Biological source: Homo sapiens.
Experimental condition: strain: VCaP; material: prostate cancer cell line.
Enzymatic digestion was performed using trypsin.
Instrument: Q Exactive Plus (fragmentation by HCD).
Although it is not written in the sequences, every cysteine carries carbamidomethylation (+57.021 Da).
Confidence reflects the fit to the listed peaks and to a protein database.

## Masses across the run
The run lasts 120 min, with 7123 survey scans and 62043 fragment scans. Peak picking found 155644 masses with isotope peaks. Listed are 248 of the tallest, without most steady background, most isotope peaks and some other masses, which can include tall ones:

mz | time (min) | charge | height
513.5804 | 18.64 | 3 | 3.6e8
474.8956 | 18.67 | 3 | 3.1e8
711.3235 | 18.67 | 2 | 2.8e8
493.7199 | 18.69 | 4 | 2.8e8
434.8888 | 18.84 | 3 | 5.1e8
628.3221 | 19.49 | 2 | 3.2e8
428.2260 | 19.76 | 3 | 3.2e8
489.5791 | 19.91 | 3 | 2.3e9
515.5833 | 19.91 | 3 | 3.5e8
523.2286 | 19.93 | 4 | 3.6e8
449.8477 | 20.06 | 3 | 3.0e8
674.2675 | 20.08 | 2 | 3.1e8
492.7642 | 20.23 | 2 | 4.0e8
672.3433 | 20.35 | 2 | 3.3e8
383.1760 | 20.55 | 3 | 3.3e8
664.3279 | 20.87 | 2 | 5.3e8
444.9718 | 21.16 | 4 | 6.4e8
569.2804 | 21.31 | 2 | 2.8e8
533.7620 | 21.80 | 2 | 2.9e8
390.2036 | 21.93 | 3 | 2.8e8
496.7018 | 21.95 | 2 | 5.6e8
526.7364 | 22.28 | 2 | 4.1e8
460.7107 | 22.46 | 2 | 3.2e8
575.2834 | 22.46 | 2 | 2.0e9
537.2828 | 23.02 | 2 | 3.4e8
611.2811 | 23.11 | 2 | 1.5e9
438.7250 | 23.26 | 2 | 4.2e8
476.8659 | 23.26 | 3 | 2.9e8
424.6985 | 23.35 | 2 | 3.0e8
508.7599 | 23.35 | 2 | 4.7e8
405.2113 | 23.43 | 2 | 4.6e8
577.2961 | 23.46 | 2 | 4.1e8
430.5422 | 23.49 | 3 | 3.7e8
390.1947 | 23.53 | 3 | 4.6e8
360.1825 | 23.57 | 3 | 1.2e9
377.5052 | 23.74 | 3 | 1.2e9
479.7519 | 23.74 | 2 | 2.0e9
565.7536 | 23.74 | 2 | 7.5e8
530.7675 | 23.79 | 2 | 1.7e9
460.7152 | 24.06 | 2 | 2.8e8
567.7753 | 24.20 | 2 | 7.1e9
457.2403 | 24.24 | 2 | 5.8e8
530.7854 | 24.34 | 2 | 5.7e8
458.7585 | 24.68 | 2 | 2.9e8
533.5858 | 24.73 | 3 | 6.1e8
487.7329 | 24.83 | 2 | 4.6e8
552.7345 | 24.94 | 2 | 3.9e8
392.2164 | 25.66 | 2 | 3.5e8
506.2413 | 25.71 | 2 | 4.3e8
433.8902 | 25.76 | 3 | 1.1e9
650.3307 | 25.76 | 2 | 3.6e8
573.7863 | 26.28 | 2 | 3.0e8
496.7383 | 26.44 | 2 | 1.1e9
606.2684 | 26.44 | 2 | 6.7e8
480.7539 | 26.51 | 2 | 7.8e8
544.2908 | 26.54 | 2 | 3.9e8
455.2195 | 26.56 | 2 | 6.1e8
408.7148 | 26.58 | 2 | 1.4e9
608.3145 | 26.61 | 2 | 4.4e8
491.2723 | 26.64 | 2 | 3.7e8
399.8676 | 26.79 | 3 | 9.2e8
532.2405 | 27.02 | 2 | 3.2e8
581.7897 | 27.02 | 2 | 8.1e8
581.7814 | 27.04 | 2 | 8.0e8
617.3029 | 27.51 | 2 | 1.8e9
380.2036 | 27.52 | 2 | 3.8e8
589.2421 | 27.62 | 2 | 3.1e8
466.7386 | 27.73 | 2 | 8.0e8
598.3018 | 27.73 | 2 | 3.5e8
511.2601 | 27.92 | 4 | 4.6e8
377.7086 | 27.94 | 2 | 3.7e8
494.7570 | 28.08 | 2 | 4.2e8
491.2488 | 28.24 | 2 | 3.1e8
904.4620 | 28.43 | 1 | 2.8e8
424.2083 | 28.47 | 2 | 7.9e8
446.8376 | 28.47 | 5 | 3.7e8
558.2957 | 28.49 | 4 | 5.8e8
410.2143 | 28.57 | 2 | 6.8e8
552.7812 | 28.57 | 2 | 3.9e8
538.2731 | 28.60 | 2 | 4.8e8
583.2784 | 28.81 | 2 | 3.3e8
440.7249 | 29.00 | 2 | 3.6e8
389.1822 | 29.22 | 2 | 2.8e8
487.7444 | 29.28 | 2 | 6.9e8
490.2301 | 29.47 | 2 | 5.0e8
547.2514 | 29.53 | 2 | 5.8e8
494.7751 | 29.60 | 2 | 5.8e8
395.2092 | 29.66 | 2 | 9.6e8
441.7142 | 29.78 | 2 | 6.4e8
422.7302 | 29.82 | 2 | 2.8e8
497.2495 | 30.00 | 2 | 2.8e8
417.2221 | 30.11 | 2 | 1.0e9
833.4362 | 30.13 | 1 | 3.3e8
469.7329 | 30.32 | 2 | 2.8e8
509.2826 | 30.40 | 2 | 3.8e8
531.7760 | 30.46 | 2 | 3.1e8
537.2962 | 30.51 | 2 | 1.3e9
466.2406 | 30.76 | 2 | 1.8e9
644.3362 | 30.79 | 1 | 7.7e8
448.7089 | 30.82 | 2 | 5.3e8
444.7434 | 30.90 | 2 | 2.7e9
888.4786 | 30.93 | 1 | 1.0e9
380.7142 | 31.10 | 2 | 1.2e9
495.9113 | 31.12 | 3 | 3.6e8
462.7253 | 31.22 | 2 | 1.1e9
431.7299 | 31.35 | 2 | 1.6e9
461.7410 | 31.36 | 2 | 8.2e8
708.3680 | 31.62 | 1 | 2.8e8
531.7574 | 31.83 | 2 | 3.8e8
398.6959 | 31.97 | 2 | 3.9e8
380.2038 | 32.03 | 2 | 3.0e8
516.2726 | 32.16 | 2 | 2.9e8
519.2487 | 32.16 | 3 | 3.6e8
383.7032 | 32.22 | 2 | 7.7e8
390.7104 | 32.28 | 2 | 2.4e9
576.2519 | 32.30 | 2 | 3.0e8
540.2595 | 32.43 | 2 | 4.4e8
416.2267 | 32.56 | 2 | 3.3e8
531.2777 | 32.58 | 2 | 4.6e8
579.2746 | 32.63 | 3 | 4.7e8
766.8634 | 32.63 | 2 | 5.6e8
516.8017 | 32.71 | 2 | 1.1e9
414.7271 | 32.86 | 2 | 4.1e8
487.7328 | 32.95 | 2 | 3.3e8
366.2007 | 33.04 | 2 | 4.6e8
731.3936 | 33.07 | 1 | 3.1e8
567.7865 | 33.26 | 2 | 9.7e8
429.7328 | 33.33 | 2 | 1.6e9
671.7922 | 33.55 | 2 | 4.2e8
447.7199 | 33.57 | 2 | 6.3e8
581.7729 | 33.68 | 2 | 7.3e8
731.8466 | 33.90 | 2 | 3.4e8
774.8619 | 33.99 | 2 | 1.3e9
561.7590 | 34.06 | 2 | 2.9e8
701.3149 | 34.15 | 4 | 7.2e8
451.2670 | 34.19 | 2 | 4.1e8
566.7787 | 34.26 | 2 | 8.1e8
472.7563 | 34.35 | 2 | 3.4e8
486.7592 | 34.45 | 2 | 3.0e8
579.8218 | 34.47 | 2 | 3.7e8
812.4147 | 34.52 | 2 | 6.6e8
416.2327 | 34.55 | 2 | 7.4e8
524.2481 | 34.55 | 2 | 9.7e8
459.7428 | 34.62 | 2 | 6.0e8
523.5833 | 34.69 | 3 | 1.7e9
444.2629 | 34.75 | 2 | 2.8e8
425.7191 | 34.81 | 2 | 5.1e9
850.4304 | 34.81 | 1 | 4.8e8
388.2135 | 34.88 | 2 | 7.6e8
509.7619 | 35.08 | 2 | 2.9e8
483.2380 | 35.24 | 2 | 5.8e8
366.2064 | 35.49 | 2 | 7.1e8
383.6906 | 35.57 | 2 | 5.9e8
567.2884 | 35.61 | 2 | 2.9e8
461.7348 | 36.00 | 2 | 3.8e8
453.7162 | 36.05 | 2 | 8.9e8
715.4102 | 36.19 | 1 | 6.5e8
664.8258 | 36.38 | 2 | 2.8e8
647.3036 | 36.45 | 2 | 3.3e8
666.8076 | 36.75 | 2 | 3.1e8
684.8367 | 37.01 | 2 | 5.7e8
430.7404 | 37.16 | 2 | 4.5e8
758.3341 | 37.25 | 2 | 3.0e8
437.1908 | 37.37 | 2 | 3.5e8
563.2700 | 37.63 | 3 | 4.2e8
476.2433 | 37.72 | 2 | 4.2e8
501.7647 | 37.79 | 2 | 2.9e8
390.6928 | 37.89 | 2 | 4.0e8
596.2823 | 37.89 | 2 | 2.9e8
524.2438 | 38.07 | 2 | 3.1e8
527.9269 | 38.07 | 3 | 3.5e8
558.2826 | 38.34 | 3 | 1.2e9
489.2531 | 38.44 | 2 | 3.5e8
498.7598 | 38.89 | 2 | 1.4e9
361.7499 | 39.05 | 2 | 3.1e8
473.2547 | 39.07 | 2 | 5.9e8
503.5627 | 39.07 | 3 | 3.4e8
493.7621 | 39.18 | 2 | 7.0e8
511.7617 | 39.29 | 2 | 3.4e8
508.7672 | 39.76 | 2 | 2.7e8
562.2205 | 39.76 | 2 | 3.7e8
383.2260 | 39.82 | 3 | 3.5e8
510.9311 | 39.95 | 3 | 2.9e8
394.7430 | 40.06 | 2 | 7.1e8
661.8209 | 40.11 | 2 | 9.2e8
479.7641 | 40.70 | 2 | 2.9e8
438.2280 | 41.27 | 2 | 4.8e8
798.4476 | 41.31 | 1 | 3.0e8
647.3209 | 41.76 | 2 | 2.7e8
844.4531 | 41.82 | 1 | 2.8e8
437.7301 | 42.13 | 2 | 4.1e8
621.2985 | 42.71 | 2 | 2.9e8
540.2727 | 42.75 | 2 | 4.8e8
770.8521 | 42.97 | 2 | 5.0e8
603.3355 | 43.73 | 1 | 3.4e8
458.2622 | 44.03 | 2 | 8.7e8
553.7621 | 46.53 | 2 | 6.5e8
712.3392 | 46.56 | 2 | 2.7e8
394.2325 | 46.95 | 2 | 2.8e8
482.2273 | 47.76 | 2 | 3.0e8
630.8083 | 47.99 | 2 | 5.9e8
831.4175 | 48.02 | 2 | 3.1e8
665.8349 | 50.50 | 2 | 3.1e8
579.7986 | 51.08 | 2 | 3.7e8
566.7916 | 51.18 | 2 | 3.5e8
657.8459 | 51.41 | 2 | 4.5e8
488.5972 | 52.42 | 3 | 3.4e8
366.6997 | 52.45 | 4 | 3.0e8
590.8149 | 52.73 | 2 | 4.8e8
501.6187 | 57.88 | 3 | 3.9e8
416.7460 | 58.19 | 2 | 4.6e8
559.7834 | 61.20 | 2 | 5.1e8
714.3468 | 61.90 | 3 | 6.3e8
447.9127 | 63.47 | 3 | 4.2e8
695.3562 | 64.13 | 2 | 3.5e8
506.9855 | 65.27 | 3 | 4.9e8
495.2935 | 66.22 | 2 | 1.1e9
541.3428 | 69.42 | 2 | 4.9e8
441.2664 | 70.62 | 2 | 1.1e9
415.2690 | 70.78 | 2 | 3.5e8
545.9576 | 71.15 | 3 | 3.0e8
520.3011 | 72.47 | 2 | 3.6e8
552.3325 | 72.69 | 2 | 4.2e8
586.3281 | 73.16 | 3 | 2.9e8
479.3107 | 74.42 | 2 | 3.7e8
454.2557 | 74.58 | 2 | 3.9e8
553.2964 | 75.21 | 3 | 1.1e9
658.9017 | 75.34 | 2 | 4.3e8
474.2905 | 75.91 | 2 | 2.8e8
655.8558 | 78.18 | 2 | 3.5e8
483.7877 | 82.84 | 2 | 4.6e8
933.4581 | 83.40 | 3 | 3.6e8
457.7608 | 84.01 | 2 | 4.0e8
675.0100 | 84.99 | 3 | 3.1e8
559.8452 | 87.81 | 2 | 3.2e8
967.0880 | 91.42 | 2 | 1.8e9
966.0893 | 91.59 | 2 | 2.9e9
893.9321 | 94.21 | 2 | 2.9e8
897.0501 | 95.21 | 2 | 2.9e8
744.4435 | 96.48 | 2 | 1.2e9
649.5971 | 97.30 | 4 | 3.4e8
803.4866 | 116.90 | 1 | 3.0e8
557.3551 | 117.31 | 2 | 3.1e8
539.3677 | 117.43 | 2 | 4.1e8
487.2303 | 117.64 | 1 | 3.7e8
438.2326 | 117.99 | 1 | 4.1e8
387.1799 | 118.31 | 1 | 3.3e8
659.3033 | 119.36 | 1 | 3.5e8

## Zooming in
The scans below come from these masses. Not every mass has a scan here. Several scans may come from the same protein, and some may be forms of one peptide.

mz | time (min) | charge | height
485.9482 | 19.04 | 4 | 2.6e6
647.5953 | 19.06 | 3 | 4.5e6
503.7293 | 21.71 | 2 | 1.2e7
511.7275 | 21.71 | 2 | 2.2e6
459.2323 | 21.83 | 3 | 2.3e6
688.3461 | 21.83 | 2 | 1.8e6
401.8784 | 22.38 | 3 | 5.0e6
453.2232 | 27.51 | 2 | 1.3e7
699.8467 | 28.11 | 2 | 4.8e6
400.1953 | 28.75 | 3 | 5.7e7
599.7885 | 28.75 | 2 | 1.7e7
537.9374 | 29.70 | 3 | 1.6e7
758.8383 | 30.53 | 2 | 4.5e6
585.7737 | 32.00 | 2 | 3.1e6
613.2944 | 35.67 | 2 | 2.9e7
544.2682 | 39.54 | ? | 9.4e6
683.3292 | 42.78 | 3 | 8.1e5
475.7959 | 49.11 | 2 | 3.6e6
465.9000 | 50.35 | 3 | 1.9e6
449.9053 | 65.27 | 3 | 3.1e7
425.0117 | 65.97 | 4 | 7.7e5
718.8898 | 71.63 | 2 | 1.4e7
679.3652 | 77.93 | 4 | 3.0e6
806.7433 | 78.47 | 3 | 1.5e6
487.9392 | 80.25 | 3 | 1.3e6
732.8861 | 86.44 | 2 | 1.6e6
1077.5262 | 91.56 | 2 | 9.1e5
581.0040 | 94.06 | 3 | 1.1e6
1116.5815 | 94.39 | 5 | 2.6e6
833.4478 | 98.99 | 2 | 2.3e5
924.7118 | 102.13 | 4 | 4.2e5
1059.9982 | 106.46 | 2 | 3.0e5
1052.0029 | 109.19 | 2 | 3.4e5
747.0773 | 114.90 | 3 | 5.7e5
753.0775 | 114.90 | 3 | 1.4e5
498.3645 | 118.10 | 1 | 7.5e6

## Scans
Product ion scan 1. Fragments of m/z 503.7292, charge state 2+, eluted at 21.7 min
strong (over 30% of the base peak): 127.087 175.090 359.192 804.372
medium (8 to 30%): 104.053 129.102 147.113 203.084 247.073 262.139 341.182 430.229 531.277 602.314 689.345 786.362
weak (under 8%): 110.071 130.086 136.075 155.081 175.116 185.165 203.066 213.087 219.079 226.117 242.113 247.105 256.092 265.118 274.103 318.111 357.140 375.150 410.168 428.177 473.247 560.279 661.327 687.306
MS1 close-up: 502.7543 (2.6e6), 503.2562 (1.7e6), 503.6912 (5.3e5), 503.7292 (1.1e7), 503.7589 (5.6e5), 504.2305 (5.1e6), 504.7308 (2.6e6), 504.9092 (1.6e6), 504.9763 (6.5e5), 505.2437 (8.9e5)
Matched peaks: 147.11 y1 +K, 262.14 y2 +D, 359.19 y3 +P, 430.23 y4 +A, 531.28 y5 +T, 602.31 y6 +A, 689.35 y7 +S, 804.37 y8 +D, 203.08 b2 +AM, 318.11 b3 +D, 129.10 y1-H2O, 130.09 y1-NH3, 341.18 y3-H2O, 786.36 y8-H2O, 175.09 a2, 203.07 int. DS, 213.09 int. PD, 219.08 int. MD-CO, 247.07 int. MD, 256.09 int. DSA-H2O, 274.10 int. DSA, 375.15 int. DSAT, 104.05 imm(M)
Sequences that fit:
1. AMDSATAPDK (99%)

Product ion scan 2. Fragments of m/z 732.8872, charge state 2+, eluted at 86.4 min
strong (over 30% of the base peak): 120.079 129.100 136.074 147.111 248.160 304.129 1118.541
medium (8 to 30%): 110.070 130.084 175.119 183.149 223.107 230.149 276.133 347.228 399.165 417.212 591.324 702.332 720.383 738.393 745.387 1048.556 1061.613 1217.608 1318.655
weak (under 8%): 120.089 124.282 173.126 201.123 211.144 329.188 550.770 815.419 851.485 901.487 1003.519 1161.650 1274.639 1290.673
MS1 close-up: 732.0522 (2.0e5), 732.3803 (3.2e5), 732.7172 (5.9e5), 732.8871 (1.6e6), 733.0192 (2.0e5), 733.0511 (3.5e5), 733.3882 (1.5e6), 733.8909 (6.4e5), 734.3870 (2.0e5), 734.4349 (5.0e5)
Matched peaks: 147.11 y1 +K, 248.16 y2 +T, 347.23 y3 +V, 745.39 y6 +PWD, 901.49 y7 +R, 1048.56 y8 +F, 1161.65 y9 +L, 304.13 b2 +[Formyl]-QF, 417.21 b3 +L, 720.38 b5 +FR, 1003.52 b7 +PW, 1118.54 b8 +D, 1217.61 b9 +V, 1318.66 b10 +T, 130.08 y1-NH3, 230.15 y2-H2O, 550.77 b8-H2O^2, 276.13 a2, 201.12 int. VT, 399.17 int. PWD, 120.08 imm(F)
Sequences that fit:
1. [Formyl]-QFLFRPWDVTK (90%)

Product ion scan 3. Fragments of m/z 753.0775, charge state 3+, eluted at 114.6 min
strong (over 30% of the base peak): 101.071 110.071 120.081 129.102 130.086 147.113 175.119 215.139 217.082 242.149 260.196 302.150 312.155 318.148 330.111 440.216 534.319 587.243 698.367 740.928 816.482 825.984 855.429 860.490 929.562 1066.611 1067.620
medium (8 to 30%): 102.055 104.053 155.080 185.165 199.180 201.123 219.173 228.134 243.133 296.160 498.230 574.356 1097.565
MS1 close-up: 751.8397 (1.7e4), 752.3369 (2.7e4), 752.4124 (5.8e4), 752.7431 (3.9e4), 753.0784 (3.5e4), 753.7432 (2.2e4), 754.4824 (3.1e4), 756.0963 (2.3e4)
Matched peaks: 147.11 y1 +K, 260.20 y2 +L, 574.36 y5 +SNL, 816.48 y7 +LE, 929.56 y8 +I, 740.93 y13^2, 825.98 y15^2 +AV, 217.08 b2 +ES, 129.10 y1-H2O, 130.09 y1-NH3, 312.16 b3-H2O, 440.22 b4-H2O, 587.24 b5-H2O, 102.06 a1, 155.08 int. GP, 201.12 int. SL, 215.14 int. LE-CO, 228.13 int. NL, 242.15 int. LQ, 243.13 int. LE, 302.15 int. GPF, 318.15 int. M[Oxidation]AV, 101.07 imm(Q), 104.05 imm(M), 110.07 imm(H), 120.08 imm(F)
Sequences that fit:
1. ESLQM[Oxidation]AVGPFLHILESNLLK as its M+2 isotope (90%)

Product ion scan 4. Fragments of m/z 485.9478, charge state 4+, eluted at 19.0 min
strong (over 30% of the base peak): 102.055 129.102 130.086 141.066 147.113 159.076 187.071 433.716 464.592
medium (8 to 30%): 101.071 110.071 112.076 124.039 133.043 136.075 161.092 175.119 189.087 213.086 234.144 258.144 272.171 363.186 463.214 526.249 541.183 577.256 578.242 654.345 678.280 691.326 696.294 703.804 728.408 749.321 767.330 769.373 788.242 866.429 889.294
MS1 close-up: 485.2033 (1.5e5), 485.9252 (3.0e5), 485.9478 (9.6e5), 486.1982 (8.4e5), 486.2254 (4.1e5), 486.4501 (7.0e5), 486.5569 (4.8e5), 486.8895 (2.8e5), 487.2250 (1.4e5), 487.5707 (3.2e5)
Matched peaks: 147.11 y1 +K, 363.19 y3 +SE, 526.25 y4 +Y, 654.35 y5 +K, 769.37 y6 +D, 866.43 y7 +P, 433.72 y7^2, 703.80 y11^2, 187.07 b2 +GE, 129.10 y1-H2O, 130.09 y1-NH3, 258.14 y2-H2O, 159.08 a2, 161.09 int. TS-CO, 189.09 int. TS, 213.09 int. DP, 541.18 int. HQCD, 101.07 imm(Q), 102.06 imm(E), 110.07 imm(H), 133.04 imm(C(cam)), 136.08 imm(Y)
Sequences that fit:
1. GETSCHQCDPDKYSEK (99%)

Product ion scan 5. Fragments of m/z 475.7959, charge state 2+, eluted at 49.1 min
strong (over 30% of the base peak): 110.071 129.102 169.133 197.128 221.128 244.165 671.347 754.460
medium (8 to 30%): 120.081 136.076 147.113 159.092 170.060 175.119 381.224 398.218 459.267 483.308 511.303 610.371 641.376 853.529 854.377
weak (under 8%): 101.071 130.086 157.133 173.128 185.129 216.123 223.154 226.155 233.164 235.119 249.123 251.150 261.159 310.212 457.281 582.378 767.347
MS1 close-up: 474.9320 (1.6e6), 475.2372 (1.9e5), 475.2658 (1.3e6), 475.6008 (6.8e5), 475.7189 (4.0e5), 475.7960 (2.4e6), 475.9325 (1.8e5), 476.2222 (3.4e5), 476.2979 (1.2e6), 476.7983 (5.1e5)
Matched peaks: 147.11 y1 +K, 244.17 y2 +P, 381.22 y3 +H, 641.38 y5 +FL, 754.46 y6 +I, 853.53 y7 +V, 197.13 b2 +PV, 310.21 b3 +I, 457.28 b4 +F, 129.10 y1-H2O, 130.09 y1-NH3, 226.16 y2-H2O, 169.13 a2, 223.15 int. LH-CO, 233.16 int. IF-CO, 235.12 int. HP, 251.15 int. LH, 261.16 int. IF, 398.22 int. FLH, 511.30 int. IFLH, 110.07 imm(H), 120.08 imm(F)
Sequences that fit:
1. PVIFLHPK (99%)

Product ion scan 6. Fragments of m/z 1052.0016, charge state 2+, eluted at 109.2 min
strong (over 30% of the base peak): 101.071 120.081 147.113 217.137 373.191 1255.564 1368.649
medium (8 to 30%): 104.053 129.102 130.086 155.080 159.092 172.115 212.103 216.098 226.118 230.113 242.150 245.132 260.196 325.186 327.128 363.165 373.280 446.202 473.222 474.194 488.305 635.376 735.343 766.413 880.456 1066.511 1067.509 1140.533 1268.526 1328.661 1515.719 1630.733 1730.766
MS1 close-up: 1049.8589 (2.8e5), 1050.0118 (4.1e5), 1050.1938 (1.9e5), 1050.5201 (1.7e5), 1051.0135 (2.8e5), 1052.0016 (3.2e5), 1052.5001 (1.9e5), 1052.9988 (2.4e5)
Matched peaks: 147.11 y1 +K, 260.20 y2 +L, 373.28 y3 +L, 488.31 y4 +D, 635.38 y5 +F, 766.41 y6 +M, 880.46 y7 +N, 1140.53 y9 +ME, 1255.56 y10 +D, 1368.65 y11 +I, 1515.72 y12 +F, 245.13 b2 +MI, 373.19 b3 +Q, 735.34 b6 +TNF, 129.10 y1-H2O, 130.09 y1-NH3, 217.14 a2, 212.10 int. QT-H2O, 216.10 int. TN, 230.11 int. QT, 242.15 int. IQ, 363.17 int. TNF, 101.07 imm(Q), 104.05 imm(M), 120.08 imm(F)
Sequences that fit:
1. MIQTNFIDMENMFDLLK (99%)

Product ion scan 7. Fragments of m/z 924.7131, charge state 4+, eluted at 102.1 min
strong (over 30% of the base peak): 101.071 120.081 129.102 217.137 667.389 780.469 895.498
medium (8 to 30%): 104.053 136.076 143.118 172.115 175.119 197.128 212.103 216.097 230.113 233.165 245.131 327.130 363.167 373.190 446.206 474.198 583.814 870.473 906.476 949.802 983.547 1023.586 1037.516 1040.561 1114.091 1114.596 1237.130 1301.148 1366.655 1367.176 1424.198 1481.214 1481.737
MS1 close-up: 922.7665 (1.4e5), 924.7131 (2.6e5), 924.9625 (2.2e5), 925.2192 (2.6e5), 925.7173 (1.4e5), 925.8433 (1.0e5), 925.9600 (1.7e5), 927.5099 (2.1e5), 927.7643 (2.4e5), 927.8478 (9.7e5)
Matched peaks: 175.12 y1 +R, 667.39 y7, 780.47 y8 +L, 895.50 y9 +D, 1023.59 y10 +K, 1040.56 y19^2, 1114.09 y20^2 +F, 1301.15 y23^2 +ENM, 1424.20 y25^2 +DM, 949.80 y25^3, 245.13 b2 +MI, 373.19 b3 +Q, 217.14 a2, 212.10 int. QT-H2O, 216.10 int. TN, 230.11 int. QT, 363.17 int. TNF, 101.07 imm(Q), 104.05 imm(M), 120.08 imm(F), 1114.60 y20^2 M+1
Sequences that fit:
1. MIQTNFIDMENMFDLLKEETEVKDLPGAGPLR as its M+1 isotope (75%)
2. MIQTNFIDMEN[Deamidated]MFDLLKEETEVKDLPGAGPLR (10%)
The extra dalton could be deamidation or an isotope peak.

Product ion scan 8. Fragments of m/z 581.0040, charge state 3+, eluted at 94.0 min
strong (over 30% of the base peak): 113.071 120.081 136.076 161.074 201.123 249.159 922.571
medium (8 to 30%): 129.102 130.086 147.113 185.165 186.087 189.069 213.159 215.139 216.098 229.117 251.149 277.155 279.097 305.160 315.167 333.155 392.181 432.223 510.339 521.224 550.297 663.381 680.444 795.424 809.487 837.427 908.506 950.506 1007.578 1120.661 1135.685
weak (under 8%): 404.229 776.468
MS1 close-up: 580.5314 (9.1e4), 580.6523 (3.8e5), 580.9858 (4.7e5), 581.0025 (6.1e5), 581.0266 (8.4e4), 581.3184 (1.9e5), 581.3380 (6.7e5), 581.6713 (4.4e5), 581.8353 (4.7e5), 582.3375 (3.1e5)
Matched peaks: 147.11 y1 +K, 510.34 y4 +HLI, 680.44 y6 +GI, 809.49 y7 +E, 922.57 y8 +L, 1135.69 y10 +NV, 277.16 b2 +IY, 392.18 b3 +D, 129.10 y1-H2O, 130.09 y1-NH3, 249.16 a2, 315.17 int. TNV, 136.08 imm(Y)
Sequences that fit:
1. IYDITNVLEGIHLIK (99%)
Likely also present: GMGGAFVLVLYDEIKK/3 at m/z 580.65, with 189.07 b2, 795.42 y6, 908.51 y7, 1007.58 y8, 1120.66 y9

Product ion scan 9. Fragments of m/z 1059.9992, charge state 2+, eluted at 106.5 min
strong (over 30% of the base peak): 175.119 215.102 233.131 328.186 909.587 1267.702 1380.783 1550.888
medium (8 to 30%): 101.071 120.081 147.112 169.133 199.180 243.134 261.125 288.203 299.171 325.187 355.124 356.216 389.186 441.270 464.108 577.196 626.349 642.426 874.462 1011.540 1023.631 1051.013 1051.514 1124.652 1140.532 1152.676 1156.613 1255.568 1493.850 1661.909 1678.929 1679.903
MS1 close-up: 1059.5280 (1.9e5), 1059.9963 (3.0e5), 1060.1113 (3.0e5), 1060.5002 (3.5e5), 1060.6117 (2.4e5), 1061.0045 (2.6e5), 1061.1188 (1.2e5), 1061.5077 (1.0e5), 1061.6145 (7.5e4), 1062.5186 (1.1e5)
Against scan 6, the neutral mass is about 16.00 Da heavier. Recurring here: scan 6's y1, y9 and y10. Moved by the same mass: scan 6's b2 to 261.13, b3 to 389.19.
Matched peaks: 147.11 y1 +K, 1140.53 y9, 1255.57 y10 +D, 261.13 b2 +M[Oxidation]I, 389.19 b3 +Q, 325.19 b3-CH4SO, 233.13 a2, 101.07 imm(Q), 120.08 imm(F)
Sequences that fit:
1. M[Oxidation]IQTNFIDMENMFDLLK (90%)

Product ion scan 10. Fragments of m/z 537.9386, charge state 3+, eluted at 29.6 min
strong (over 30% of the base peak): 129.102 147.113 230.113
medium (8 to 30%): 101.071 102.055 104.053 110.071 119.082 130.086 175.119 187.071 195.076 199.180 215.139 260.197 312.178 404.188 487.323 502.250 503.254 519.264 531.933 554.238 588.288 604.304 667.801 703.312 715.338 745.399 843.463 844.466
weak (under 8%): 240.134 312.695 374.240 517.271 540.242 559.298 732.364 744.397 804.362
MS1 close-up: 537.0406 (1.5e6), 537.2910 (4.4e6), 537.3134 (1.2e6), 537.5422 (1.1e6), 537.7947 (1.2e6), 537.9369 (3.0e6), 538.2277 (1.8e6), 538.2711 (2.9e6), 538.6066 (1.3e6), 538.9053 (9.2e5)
Matched peaks: 147.11 y1 +K, 260.20 y2 +L, 374.24 y3 +N, 487.32 y4 +I, 312.70 y5^2 +H, 187.07 b2 +EG, 129.10 y1-H2O, 130.09 y1-NH3, 554.24 b10-H2O^2, 667.80 b12-H2O^2, 102.06 a1, 531.93 p-H2O^3, 110.07 imm(H)
Sequences that fit:
1. EGVKTENN[Deamidated]DHINLK (50%)
2. EGVKTEN[Deamidated]NDHINLK (35%)
Too few site-determining ions to place the modification firmly.

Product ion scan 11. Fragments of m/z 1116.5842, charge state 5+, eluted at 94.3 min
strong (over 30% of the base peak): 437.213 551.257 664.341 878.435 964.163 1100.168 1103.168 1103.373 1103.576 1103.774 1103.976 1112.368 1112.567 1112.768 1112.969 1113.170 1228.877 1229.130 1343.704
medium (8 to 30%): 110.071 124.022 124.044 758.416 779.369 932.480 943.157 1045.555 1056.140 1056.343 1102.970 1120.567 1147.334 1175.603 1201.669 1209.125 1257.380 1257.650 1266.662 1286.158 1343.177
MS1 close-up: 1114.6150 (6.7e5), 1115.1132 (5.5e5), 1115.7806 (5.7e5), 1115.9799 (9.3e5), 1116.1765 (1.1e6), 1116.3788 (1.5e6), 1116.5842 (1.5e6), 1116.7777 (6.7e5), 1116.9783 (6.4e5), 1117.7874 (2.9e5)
Matched peaks: none
Sequences that fit: unknown

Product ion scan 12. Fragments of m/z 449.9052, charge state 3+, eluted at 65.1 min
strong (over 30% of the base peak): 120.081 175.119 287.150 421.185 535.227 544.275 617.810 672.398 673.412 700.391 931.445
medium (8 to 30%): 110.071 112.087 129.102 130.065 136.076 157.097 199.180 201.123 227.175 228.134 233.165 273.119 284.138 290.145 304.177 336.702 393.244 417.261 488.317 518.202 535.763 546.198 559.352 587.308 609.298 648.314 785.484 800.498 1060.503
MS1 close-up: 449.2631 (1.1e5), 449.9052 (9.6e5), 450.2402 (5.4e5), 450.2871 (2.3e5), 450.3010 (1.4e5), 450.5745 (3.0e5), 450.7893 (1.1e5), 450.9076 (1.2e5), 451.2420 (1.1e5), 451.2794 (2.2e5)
Matched peaks: 175.12 y1 +R, 290.15 y2 +D, 421.19 y3 +M, 535.23 y4 +N, 648.31 y5 +L, 931.45 y7 +PW, 544.28 y8^2 +R, 617.81 y9^2 +F, 417.26 b3 +LFR, 700.39 b5 +PW, 273.12 y2-NH3, 518.20 y4-NH3, 535.76 y8-NH3^2, 609.30 y9-NH3^2, 233.17 a2, 672.40 a5, 228.13 int. LN, 284.14 int. PW, 304.18 int. FR, 587.31 int. FRPW, 112.09 imm(R-NH3), 120.08 imm(F)
Sequences that fit:
1. LFRPWLNMDR (99%)

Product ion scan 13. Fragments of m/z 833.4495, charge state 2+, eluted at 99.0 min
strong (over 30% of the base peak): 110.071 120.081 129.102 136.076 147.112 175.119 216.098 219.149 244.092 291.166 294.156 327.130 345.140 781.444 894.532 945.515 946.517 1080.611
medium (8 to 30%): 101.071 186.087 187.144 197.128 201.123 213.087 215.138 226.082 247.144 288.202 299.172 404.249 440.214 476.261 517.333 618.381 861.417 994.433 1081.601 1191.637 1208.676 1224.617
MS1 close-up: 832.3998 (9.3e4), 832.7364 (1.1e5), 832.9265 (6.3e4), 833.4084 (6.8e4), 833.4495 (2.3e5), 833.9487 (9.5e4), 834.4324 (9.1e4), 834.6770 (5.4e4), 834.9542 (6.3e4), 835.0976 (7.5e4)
Matched peaks: 147.11 y1 +K, 291.17 y3 +GS, 404.25 y4 +I, 517.33 y5 +L, 618.38 y6 +T, 781.44 y7 +Y, 894.53 y8 +L, 1080.61 y9 +W, 1208.68 y10 +Q, 244.09 b2 +NE, 345.14 b3 +T, 129.10 y1-H2O, 1191.64 y10-NH3, 226.08 b2-H2O, 327.13 b3-H2O, 440.21 b4-H2O, 216.10 a2, 187.14 int. TI-CO, 197.13 int. TI-H2O, 215.14 int. TI, 101.07 imm(Q), 136.08 imm(Y)
Sequences that fit:
1. NETIQWLYTLIGSK (99%)

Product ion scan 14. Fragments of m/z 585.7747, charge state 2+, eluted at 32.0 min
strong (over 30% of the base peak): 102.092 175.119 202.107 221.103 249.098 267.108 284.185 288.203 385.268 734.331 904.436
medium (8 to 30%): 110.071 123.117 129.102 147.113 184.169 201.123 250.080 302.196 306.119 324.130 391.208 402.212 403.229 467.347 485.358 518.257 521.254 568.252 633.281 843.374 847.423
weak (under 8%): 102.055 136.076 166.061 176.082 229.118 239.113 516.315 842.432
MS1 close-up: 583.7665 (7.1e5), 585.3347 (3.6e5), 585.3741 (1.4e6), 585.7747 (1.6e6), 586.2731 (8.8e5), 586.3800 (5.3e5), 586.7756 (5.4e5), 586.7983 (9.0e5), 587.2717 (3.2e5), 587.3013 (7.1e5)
Matched peaks: 175.12 y1 +R, 288.20 y2 +L, 403.23 y3 +D, 518.26 y4 +D, 633.28 y5 +D, 734.33 y6 +T, 904.44 y8 +GI, 521.25 y9^2 +H, 267.11 b2 +EH, 324.13 b3 +G, 249.10 b2-H2O, 306.12 b3-H2O, 102.06 a1, 239.11 a2, 201.12 int. DL-CO, 229.12 int. DL, 110.07 imm(H)
Sequences that fit:
1. EHGITDDDLR (99%)

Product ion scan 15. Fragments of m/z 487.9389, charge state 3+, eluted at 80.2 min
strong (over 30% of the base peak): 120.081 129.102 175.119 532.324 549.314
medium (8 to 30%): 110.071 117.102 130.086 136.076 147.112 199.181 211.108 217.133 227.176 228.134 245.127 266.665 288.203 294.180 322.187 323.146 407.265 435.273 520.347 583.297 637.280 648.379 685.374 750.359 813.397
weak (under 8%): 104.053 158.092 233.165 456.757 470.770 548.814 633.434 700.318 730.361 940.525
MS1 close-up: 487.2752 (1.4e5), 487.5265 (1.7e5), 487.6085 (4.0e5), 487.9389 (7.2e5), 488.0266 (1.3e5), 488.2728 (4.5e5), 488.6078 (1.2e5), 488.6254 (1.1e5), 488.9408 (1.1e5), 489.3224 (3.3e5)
Matched peaks: 175.12 y1 +R, 288.20 y2 +L, 435.27 y3 +F, 532.32 y4 +P, 266.67 y4^2, 583.30 b5, 730.36 b6 +F, 158.09 y1-NH3, 813.40 b7-H2O, 217.13 int. PF-CO, 245.13 int. PF, 323.15 int. ANH, 110.07 imm(H), 120.08 imm(F)
Sequences that fit:
1. IANHFFTVPFLR (98%)

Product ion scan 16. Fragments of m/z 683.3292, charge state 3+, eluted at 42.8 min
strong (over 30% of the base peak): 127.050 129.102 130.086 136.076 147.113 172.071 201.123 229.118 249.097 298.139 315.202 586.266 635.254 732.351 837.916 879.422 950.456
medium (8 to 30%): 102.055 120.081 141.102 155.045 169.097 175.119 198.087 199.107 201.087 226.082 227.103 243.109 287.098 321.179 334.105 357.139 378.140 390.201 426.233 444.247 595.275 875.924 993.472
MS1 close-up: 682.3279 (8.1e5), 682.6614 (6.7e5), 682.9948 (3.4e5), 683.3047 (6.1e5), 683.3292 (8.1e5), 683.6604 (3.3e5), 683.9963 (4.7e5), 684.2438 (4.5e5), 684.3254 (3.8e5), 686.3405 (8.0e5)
Matched peaks: 147.11 y1 +K, 321.18 y3 +SS, 993.47 y9, 875.92 y17^2, 169.10 b2 +AP, 298.14 b3 +E, 129.10 y1-H2O, 130.09 y1-NH3, 141.10 a2, 102.06 imm(E)
Sequences that fit:
1. APEAAVSEDGKSDDELLSSK (90%)

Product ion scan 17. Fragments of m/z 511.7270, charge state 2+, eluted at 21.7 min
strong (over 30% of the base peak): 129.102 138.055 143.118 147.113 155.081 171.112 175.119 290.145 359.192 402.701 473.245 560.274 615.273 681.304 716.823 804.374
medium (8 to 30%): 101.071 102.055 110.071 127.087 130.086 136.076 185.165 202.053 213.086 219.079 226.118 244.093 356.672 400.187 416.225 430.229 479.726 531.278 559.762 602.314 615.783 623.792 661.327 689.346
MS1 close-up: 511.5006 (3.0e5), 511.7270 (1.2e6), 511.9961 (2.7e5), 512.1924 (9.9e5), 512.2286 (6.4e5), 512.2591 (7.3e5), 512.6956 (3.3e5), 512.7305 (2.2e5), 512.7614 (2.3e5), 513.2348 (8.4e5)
Relative to scan 1, the neutral mass is about 16.00 Da heavier. The peaks in common include that scan's y1, y3, y4, y5, y6, y7 and y8. Shifted by that mass: that scan's b2 to 219.08.
Matched peaks: 147.11 y1 +K, 359.19 y3 +PD, 430.23 y4 +A, 531.28 y5 +T, 602.31 y6 +A, 689.35 y7 +S, 804.37 y8 +D, 219.08 b2 +AM[Oxidation], 129.10 y1-H2O, 130.09 y1-NH3, 155.08 b2-CH4SO, 479.73 p-CH4SO^2
Sequences that fit:
1. AM[Oxidation]DSATAPDK (99%)

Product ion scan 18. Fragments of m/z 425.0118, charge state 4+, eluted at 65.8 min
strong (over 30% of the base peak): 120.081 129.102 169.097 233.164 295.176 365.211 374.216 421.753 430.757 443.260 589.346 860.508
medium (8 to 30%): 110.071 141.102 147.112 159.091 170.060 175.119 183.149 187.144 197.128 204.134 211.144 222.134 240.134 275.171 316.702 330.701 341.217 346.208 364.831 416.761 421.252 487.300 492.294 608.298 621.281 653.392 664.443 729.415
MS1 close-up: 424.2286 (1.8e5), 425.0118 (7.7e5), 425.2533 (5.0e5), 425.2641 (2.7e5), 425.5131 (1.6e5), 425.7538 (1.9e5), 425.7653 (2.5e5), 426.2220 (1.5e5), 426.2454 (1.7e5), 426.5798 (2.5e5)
Matched peaks: 147.11 y1 +K, 204.13 y2 +G, 275.17 y3 +A, 346.21 y4 +A, 443.26 y5 +P, 222.13 y5^2, 653.39 y7 +PL, 330.70 b6^2, 374.22 b7^2 +S, 860.51 b8 +L, 430.76 b8^2, 487.30 b9^2 +L, 129.10 y1-H2O, 120.08 b2-NH3^2, 729.42 b7-H2O, 365.21 b7-H2O^2, 421.75 b8-H2O^2, 141.10 int. AP-CO, 169.10 int. AP, 183.15 int. PL-CO, 211.14 int. PL, 240.13 int. PAA, 110.07 imm(H)
Sequences that fit:
1. RVHGPLSLLAPLPAAGK (99%)

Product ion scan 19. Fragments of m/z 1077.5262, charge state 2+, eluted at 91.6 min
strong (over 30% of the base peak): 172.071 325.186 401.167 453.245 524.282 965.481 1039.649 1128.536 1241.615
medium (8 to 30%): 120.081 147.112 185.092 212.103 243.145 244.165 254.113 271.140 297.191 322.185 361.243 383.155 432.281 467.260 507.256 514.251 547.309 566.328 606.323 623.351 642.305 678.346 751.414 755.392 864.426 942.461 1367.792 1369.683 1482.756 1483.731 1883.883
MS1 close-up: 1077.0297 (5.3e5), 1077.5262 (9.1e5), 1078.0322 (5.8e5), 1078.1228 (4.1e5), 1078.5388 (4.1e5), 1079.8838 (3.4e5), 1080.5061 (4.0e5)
Matched peaks: none
Sequences that fit: no peptide assigned

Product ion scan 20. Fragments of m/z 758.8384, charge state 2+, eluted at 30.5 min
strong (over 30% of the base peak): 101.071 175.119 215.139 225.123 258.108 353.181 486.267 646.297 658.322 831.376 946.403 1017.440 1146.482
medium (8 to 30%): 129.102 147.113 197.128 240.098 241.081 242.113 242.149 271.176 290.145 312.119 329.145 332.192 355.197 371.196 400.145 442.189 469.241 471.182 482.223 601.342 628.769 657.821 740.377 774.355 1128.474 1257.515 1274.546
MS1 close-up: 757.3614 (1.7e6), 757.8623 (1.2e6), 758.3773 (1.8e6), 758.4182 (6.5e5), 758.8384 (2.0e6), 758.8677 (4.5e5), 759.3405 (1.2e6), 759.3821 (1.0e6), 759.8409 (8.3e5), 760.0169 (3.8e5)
Matched peaks: 175.12 y1 +R, 290.15 y2 +D, 486.27 y4 +PV, 646.30 y5 +C, 774.36 y6 +Q, 831.38 y7 +G, 946.40 y8 +D, 1017.44 y9 +A, 1146.48 y10 +E, 1274.55 y11 +Q, 371.20 b3 +ELQ, 469.24 y4-NH3, 1257.52 y11-NH3, 628.77 y11-H2O^2, 225.12 b2-H2O, 353.18 b3-H2O, 482.22 b4-H2O, 215.14 a2, 197.13 int. PV, 240.10 int. QE-H2O, 242.15 int. LQ, 258.11 int. QE, 329.15 int. QEA, 101.07 imm(Q)
Sequences that fit:
1. ELQEADGQCPVDR (99%)

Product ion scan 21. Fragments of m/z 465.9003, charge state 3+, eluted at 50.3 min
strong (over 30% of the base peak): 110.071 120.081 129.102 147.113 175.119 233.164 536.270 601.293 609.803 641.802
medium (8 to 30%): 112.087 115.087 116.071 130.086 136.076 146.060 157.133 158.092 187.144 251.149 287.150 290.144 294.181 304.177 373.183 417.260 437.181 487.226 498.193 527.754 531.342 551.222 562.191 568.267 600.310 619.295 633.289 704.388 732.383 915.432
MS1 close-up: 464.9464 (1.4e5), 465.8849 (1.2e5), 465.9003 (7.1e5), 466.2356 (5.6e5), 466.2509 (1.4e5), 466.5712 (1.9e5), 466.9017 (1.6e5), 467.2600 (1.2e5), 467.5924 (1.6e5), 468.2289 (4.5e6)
Relative to scan 12, this peptide measures about 47.99 Da heavier. Recurring here: scan 12's b3, y1 and y2. Shifted by that mass, divided by the ion's charge: that scan's y8^2 to 568.27, y9^2 to 641.80.
Matched peaks: 175.12 y1 +R, 290.14 y2 +D, 437.18 y3 +M[Oxidation], 551.22 y4 +N, 568.27 y8^2, 641.80 y9^2 +F, 417.26 b3 +LFR, 732.38 b5 +PW[Dioxidation], 158.09 y1-NH3, 373.18 y3-CH4SO, 487.23 y4-CH4SO, 600.31 y5-CH4SO, 915.43 y7-CH4SO, 536.27 y8-CH4SO^2, 609.80 y9-CH4SO^2, 633.29 y9-NH3^2, 233.16 a2, 704.39 a5, 619.30 int. FRPW[Dioxidation], 112.09 imm(R-NH3), 120.08 imm(F)
Sequences that fit:
1. LFRPW[Dioxidation]LNM[Oxidation]DR (90%)

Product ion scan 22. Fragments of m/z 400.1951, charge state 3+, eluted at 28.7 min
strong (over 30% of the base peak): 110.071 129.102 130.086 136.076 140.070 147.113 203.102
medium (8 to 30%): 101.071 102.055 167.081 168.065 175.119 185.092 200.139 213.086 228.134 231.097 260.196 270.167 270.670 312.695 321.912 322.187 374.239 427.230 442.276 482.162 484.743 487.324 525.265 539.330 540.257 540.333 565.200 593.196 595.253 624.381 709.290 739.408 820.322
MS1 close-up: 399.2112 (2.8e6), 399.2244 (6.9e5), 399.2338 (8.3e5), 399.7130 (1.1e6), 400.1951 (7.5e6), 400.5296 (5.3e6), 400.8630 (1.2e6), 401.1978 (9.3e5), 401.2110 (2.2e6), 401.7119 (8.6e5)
Matched peaks: 147.11 y1 +K, 260.20 y2 +L, 374.24 y3 +N, 487.32 y4 +I, 624.38 y5 +H, 312.70 y5^2, 739.41 y6 +D, 427.23 y7^2 +N, 484.74 y8^2 +N[Deamidated], 231.10 b2 +TE, 129.10 y1-H2O, 130.09 y1-NH3, 540.26 y9-H2O^2, 213.09 b2-H2O, 203.10 a2, 200.14 int. IN-CO, 228.13 int. IN, 482.16 int. N[Deamidated]NDH, 102.06 imm(E), 110.07 imm(H)
Sequences that fit:
1. TEN[Deamidated]NDHINLK (90%)
2. TENN[Deamidated]DHINLK (5%)
Too few site-determining ions to place the modification firmly.

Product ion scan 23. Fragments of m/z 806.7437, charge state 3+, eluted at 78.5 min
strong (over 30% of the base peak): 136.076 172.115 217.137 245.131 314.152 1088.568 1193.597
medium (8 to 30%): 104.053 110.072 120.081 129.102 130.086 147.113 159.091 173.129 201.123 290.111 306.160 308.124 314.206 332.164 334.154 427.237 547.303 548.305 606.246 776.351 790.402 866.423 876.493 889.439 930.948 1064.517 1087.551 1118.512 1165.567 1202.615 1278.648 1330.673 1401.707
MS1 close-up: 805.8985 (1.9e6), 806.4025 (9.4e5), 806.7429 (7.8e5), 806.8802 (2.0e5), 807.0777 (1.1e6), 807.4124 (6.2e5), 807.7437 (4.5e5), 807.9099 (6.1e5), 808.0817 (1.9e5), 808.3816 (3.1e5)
Matched peaks: 147.11 y1 +K, 876.49 y7, 1088.57 y9 +PD, 1202.62 y10 +N, 1330.67 y11 +Q, 1401.71 y12 +A, 866.42 y15^2 +SGW, 930.95 y16^2 +E, 1087.55 y19^2 +SLI, 245.13 b2 +MI, 332.16 b3 +S, 129.10 y1-H2O, 130.09 y1-NH3, 314.15 b3-H2O, 427.24 b4-H2O, 217.14 a2, 173.13 int. IS-CO, 201.12 int. IS, 314.21 int. ISL, 104.05 imm(M), 120.08 imm(F), 159.09 imm(W)
Sequences that fit:
1. MISLIESGWAQNPDERPSFLK (99%)

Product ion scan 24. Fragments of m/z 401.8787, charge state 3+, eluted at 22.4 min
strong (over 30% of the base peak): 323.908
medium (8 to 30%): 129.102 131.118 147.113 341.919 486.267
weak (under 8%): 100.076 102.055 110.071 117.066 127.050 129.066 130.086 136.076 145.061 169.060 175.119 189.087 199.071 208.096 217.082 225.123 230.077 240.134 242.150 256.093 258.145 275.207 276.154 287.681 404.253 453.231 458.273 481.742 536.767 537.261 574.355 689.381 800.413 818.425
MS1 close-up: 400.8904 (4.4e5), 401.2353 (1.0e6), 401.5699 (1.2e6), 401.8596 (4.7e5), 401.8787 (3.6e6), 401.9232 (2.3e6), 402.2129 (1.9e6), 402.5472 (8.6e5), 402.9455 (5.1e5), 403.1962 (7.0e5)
Matched peaks: 147.11 y1 +K, 276.15 y2 +E, 404.25 y3 +K, 574.36 y5 +GL, 287.68 y5^2, 689.38 y6 +D, 818.43 y7 +E, 453.23 y8^2 +S, 481.74 y9^2 +G, 242.15 b2 +LQ, 129.10 y1-H2O, 130.09 y1-NH3, 258.15 y2-H2O, 800.41 y7-H2O, 536.77 y10-H2O^2, 537.26 y10-NH3^2, 225.12 b2-NH3, 102.06 imm(E)
Sequences that fit:
1. LQGSEDGLKEK (99%)

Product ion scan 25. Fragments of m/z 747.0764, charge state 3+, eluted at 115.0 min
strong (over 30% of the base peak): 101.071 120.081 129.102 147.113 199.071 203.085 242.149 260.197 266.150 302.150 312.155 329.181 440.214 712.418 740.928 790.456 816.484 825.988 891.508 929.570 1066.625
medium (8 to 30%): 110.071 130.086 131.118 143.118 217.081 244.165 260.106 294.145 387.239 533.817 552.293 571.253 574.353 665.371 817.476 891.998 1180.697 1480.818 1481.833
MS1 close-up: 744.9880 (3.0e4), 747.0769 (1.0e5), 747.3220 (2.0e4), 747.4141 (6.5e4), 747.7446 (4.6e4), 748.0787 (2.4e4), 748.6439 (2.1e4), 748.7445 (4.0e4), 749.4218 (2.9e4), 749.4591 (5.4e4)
Matched peaks: 147.11 y1 +K, 260.20 y2 +L, 244.17 y4^2 +NL, 574.35 y5 +S, 816.48 y7 +LE, 929.57 y8 +I, 1066.63 y9 +H, 533.82 y9^2, 712.42 y12^2 +PFL, 740.93 y13^2 +G, 790.46 y14^2 +V, 825.99 y15^2 +A, 891.51 y16^2 +M, 217.08 b2 +ES, 129.10 y1-H2O, 130.09 y1-NH3, 817.48 y15-NH3^2, 199.07 b2-H2O, 312.16 b3-H2O, 440.21 b4-H2O, 571.25 b5-H2O, 203.09 int. MA, 242.15 int. LQ, 260.11 int. QM, 302.15 int. GPF, 329.18 int. SLQ, 101.07 imm(Q), 110.07 imm(H), 120.08 imm(F)
Sequences that fit:
1. ESLQMAVGPFLHILESNLLK (99%)

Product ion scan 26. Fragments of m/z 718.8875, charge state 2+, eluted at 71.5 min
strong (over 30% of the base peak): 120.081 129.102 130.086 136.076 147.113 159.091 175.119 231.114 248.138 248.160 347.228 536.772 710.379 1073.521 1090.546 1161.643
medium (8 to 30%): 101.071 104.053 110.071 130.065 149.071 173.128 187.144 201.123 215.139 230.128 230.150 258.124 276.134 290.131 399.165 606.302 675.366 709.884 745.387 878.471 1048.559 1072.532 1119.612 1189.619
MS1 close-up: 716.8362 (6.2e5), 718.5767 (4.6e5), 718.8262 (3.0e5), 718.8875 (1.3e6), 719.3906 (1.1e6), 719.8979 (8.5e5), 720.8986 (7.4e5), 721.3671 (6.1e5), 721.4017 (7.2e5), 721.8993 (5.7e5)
Against scan 2, this peptide measures about 28.00 Da lighter. Shared peaks include that scan's y1, y2, y3, y6, y8 and y9. Shifted by that mass: scan 2's b2 to 276.13, b8 to 1090.55, b9 to 1189.62.
Matched peaks: 147.11 y1 +K, 248.16 y2 +T, 347.23 y3 +V, 745.39 y6 +PWD, 1048.56 y8 +FR, 1161.64 y9 +L, 276.13 b2 +QF, 1090.55 b8, 1189.62 b9 +V, 129.10 y1-H2O, 130.09 y1-NH3, 230.15 y2-H2O, 258.12 b2-H2O, 675.37 b5-NH3, 1072.53 b8-H2O, 1073.52 b8-NH3, 536.77 b8-H2O^2, 101.07 a1, 248.14 a2, 709.88 p-H2O^2, 710.38 p-NH3^2, 173.13 int. VT-CO, 201.12 int. VT, 399.17 int. PWD, 120.08 imm(F), 159.09 imm(W)
Sequences that fit:
1. QFLFRPWDVTK (99%)

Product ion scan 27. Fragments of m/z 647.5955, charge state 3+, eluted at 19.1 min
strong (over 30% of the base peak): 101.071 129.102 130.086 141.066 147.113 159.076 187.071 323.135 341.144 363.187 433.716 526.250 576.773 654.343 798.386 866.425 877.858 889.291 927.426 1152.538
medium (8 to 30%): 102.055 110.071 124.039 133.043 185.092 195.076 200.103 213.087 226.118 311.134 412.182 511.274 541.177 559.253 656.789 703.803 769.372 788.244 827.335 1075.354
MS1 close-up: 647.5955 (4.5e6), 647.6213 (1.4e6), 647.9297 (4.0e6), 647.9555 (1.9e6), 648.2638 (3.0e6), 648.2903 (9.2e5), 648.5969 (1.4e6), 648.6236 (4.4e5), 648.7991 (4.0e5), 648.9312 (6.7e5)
The same neutral mass as scan 4, at another charge and at about the same time. Recurring here: scan 4's y1, y3, y4, y5, y6, y7, y7^2 and y11^2.
Matched peaks: 147.11 y1 +K, 363.19 y3 +SE, 526.25 y4 +Y, 654.34 y5 +K, 769.37 y6 +D, 866.43 y7 +P, 433.72 y7^2, 703.80 y11^2, 827.34 y13^2 +SC, 877.86 y14^2 +T, 187.07 b2 +GE, 1075.35 b9, 129.10 y1-H2O, 130.09 y1-NH3, 159.08 a2, 185.09 int. DP-CO, 213.09 int. DP, 101.07 imm(Q), 102.06 imm(E), 110.07 imm(H), 133.04 imm(C(cam))
Sequences that fit:
1. GETSCHQCDPDKYSEK (99%)

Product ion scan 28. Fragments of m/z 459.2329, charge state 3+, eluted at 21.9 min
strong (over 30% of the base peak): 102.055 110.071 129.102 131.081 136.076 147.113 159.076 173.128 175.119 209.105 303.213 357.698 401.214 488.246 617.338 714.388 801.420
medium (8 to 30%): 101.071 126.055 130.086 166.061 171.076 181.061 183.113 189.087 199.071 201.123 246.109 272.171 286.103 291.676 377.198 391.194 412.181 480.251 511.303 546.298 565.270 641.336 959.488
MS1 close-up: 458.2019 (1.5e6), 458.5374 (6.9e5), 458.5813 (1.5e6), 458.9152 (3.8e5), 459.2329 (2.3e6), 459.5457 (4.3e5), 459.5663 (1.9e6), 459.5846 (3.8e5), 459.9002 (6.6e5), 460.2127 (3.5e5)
Matched peaks: 175.12 y1 +R, 303.21 y2 +K, 546.30 y4 +QD, 617.34 y5 +A, 714.39 y6 +P, 357.70 y6^2, 801.42 y7 +S, 401.21 y7^2, 959.49 y9 +SA, 480.25 y9^2, 199.07 b2-H2O, 286.10 b3-H2O, 102.06 a1, 189.09 a2, 131.08 int. SA-CO, 159.08 int. SA, 173.13 int. SL-CO, 183.11 int. SL-H2O, 201.12 int. SL, 246.11 int. SAS, 412.18 int. PAQD, 101.07 imm(Q)
Sequences that fit:
1. ESSLSASPAQDKR (99%)

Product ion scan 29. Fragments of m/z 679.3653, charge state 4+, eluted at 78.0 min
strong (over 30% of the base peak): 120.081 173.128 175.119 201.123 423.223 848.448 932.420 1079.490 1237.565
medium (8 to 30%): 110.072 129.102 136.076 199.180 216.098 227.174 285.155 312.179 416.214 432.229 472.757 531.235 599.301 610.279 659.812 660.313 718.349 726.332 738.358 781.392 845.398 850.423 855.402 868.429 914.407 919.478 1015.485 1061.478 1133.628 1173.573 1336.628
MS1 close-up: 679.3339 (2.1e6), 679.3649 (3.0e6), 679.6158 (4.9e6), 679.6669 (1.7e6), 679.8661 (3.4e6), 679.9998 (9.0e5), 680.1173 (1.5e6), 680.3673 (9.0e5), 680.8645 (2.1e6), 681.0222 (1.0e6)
Matched peaks: 175.12 y1 +R, 718.35 y7, 855.40 y8 +H, 599.30 y11^2 +TQL, 423.22 b8-H2O^2, 472.76 b9-H2O^2, 416.21 int. LSQS, 110.07 imm(H)
Sequences that fit:
1. GRPHLSQSVVETLLTQLHSAQDAAR (60%)

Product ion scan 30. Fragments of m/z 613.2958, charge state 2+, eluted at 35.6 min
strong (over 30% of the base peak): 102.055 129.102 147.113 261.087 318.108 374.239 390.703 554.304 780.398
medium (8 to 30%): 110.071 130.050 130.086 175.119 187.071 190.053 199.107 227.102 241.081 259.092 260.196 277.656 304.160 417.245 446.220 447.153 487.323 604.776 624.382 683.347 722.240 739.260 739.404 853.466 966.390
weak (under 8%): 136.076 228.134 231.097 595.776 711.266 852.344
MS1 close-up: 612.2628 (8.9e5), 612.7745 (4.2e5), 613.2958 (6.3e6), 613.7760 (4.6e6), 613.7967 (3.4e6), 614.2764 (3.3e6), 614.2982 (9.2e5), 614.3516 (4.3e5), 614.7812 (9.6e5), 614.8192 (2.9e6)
Compared with scan 22, the neutral mass is about 27.01 Da heavier. Shared peaks include that scan's y1, y2, y3, y4, y5 and y6.
Matched peaks: 147.11 y1 +K, 260.20 y2 +L, 374.24 y3 +N, 487.32 y4 +I, 624.38 y5 +H, 739.40 y6 +D, 130.05 b1 +[Formyl]-T, 259.09 b2 +E, 739.26 b6, 852.34 b7 +I, 966.39 b8 +N, 129.10 y1-H2O, 130.09 y1-NH3, 241.08 b2-H2O, 722.24 b6-NH3, 102.06 a1, 231.10 a2, 711.27 a6, 604.78 p-NH3^2, 228.13 int. IN, 110.07 imm(H)
Sequences that fit:
1. [Formyl]-TENNDHINLK (90%)

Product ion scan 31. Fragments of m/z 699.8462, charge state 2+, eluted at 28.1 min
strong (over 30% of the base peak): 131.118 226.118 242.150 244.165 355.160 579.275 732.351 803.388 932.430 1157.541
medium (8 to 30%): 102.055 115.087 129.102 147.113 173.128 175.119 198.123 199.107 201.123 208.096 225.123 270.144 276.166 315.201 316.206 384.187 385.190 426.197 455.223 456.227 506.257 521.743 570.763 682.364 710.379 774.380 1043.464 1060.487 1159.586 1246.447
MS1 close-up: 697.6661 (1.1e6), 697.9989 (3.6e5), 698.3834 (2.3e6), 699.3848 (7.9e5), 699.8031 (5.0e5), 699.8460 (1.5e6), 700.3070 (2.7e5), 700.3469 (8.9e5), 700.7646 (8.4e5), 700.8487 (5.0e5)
Matched peaks: 175.12 y1 +R, 276.17 y2 +T, 506.26 y4 +TE, 732.35 y6 +PE, 803.39 y7 +A, 932.43 y8 +E, 1060.49 y9 +Q, 1157.54 y10 +P, 579.28 y10^2, 242.15 b2 +LQ, 1043.46 y9-NH3, 521.74 y9-H2O^2, 570.76 y10-NH3^2, 225.12 b2-NH3, 198.12 int. QP-CO, 226.12 int. QP, 355.16 int. PQE, 426.20 int. PQEA, 102.06 imm(E)
Sequences that fit:
1. LQPQEAPETETR (99%)

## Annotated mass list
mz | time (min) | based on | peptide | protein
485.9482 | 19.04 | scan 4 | GETSCHQCDPDKYSEK | ELAPOR1
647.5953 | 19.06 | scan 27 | GETSCHQCDPDKYSEK | ELAPOR1
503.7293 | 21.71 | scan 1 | AMDSATAPDK | ACP6
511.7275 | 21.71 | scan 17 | AM[Oxidation]DSATAPDK | ACP6
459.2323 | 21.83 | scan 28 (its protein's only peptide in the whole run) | ESSLSASPAQDKR | NEDD9 (rests on one peptide)
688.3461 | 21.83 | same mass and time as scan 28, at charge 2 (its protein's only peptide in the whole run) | ESSLSASPAQDKR | NEDD9 (rests on one peptide)
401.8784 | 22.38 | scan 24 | LQGSEDGLKEK | RUFY2
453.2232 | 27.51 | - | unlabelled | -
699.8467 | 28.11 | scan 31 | LQPQEAPETETR | TONSL
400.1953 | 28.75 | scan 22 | TEN[Deamidated]NDHINLK (site uncertain) | SUMO2
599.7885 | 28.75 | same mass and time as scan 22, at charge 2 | TEN[Deamidated]NDHINLK (site uncertain) | SUMO2
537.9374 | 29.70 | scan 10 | EGVKTENN[Deamidated]DHINLK (only a guess) | SUMO2, if the peptide is right
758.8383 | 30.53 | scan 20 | ELQEADGQCPVDR | ACP6
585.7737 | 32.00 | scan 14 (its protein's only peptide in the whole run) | EHGITDDDLR | TUT4 (rests on one peptide)
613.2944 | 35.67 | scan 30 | [Formyl]-TENNDHINLK | SUMO2
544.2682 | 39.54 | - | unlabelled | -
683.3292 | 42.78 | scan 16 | APEAAVSEDGKSDDELLSSK | NAV1
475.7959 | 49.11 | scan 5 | PVIFLHPK | MCEE
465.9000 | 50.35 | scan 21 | LFRPW[Dioxidation]LNM[Oxidation]DR | BCAT2
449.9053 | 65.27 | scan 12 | LFRPWLNMDR | BCAT2
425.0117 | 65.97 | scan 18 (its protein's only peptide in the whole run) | RVHGPLSLLAPLPAAGK | ZNF579 (rests on one peptide)
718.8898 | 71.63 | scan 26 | QFLFRPWDVTK | UBA1
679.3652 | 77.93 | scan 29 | GRPHLSQSVVETLLTQLHSAQDAAR (uncertain) | INTS7, if the peptide is right
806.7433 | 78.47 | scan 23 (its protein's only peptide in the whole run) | MISLIESGWAQNPDERPSFLK | RIPK2 (rests on one peptide)
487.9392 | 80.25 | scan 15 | IANHFFTVPFLR | UAP1
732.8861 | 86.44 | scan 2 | [Formyl]-QFLFRPWDVTK | UBA1
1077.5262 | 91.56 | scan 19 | unlabelled | -
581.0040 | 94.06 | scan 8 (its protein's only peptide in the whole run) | IYDITNVLEGIHLIK | E2F3 (rests on one peptide)
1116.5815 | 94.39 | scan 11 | unlabelled | -
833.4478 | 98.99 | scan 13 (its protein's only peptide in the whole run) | NETIQWLYTLIGSK | FHOD3 (rests on one peptide)
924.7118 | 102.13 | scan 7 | MIQTNFIDMENMFDLLKEETEVKDLPGAGPLR as its M+1 isotope (uncertain) | ABCB6
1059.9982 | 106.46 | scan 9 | M[Oxidation]IQTNFIDMENMFDLLK | ABCB6
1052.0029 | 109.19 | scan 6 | MIQTNFIDMENMFDLLK | ABCB6
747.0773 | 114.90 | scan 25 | ESLQMAVGPFLHILESNLLK | ACP6
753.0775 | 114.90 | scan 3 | ESLQM[Oxidation]AVGPFLHILESNLLK as its M+2 isotope | ACP6
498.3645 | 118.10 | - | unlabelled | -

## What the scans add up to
- Scans 1, 3, 17, 20 and 25: 3 peptides of Lysophosphatidic acid phosphatase type 6 (ACP6, Q9NPH0). These scans cover residues 33-45 and 295-324 of its 428 residues.
- Scans 6, 7 and 9: 2 peptides of ATP-binding cassette sub-family B member 6 (ABCB6, Q9NP58). These scans cover residues 553-584 of its 842 residues.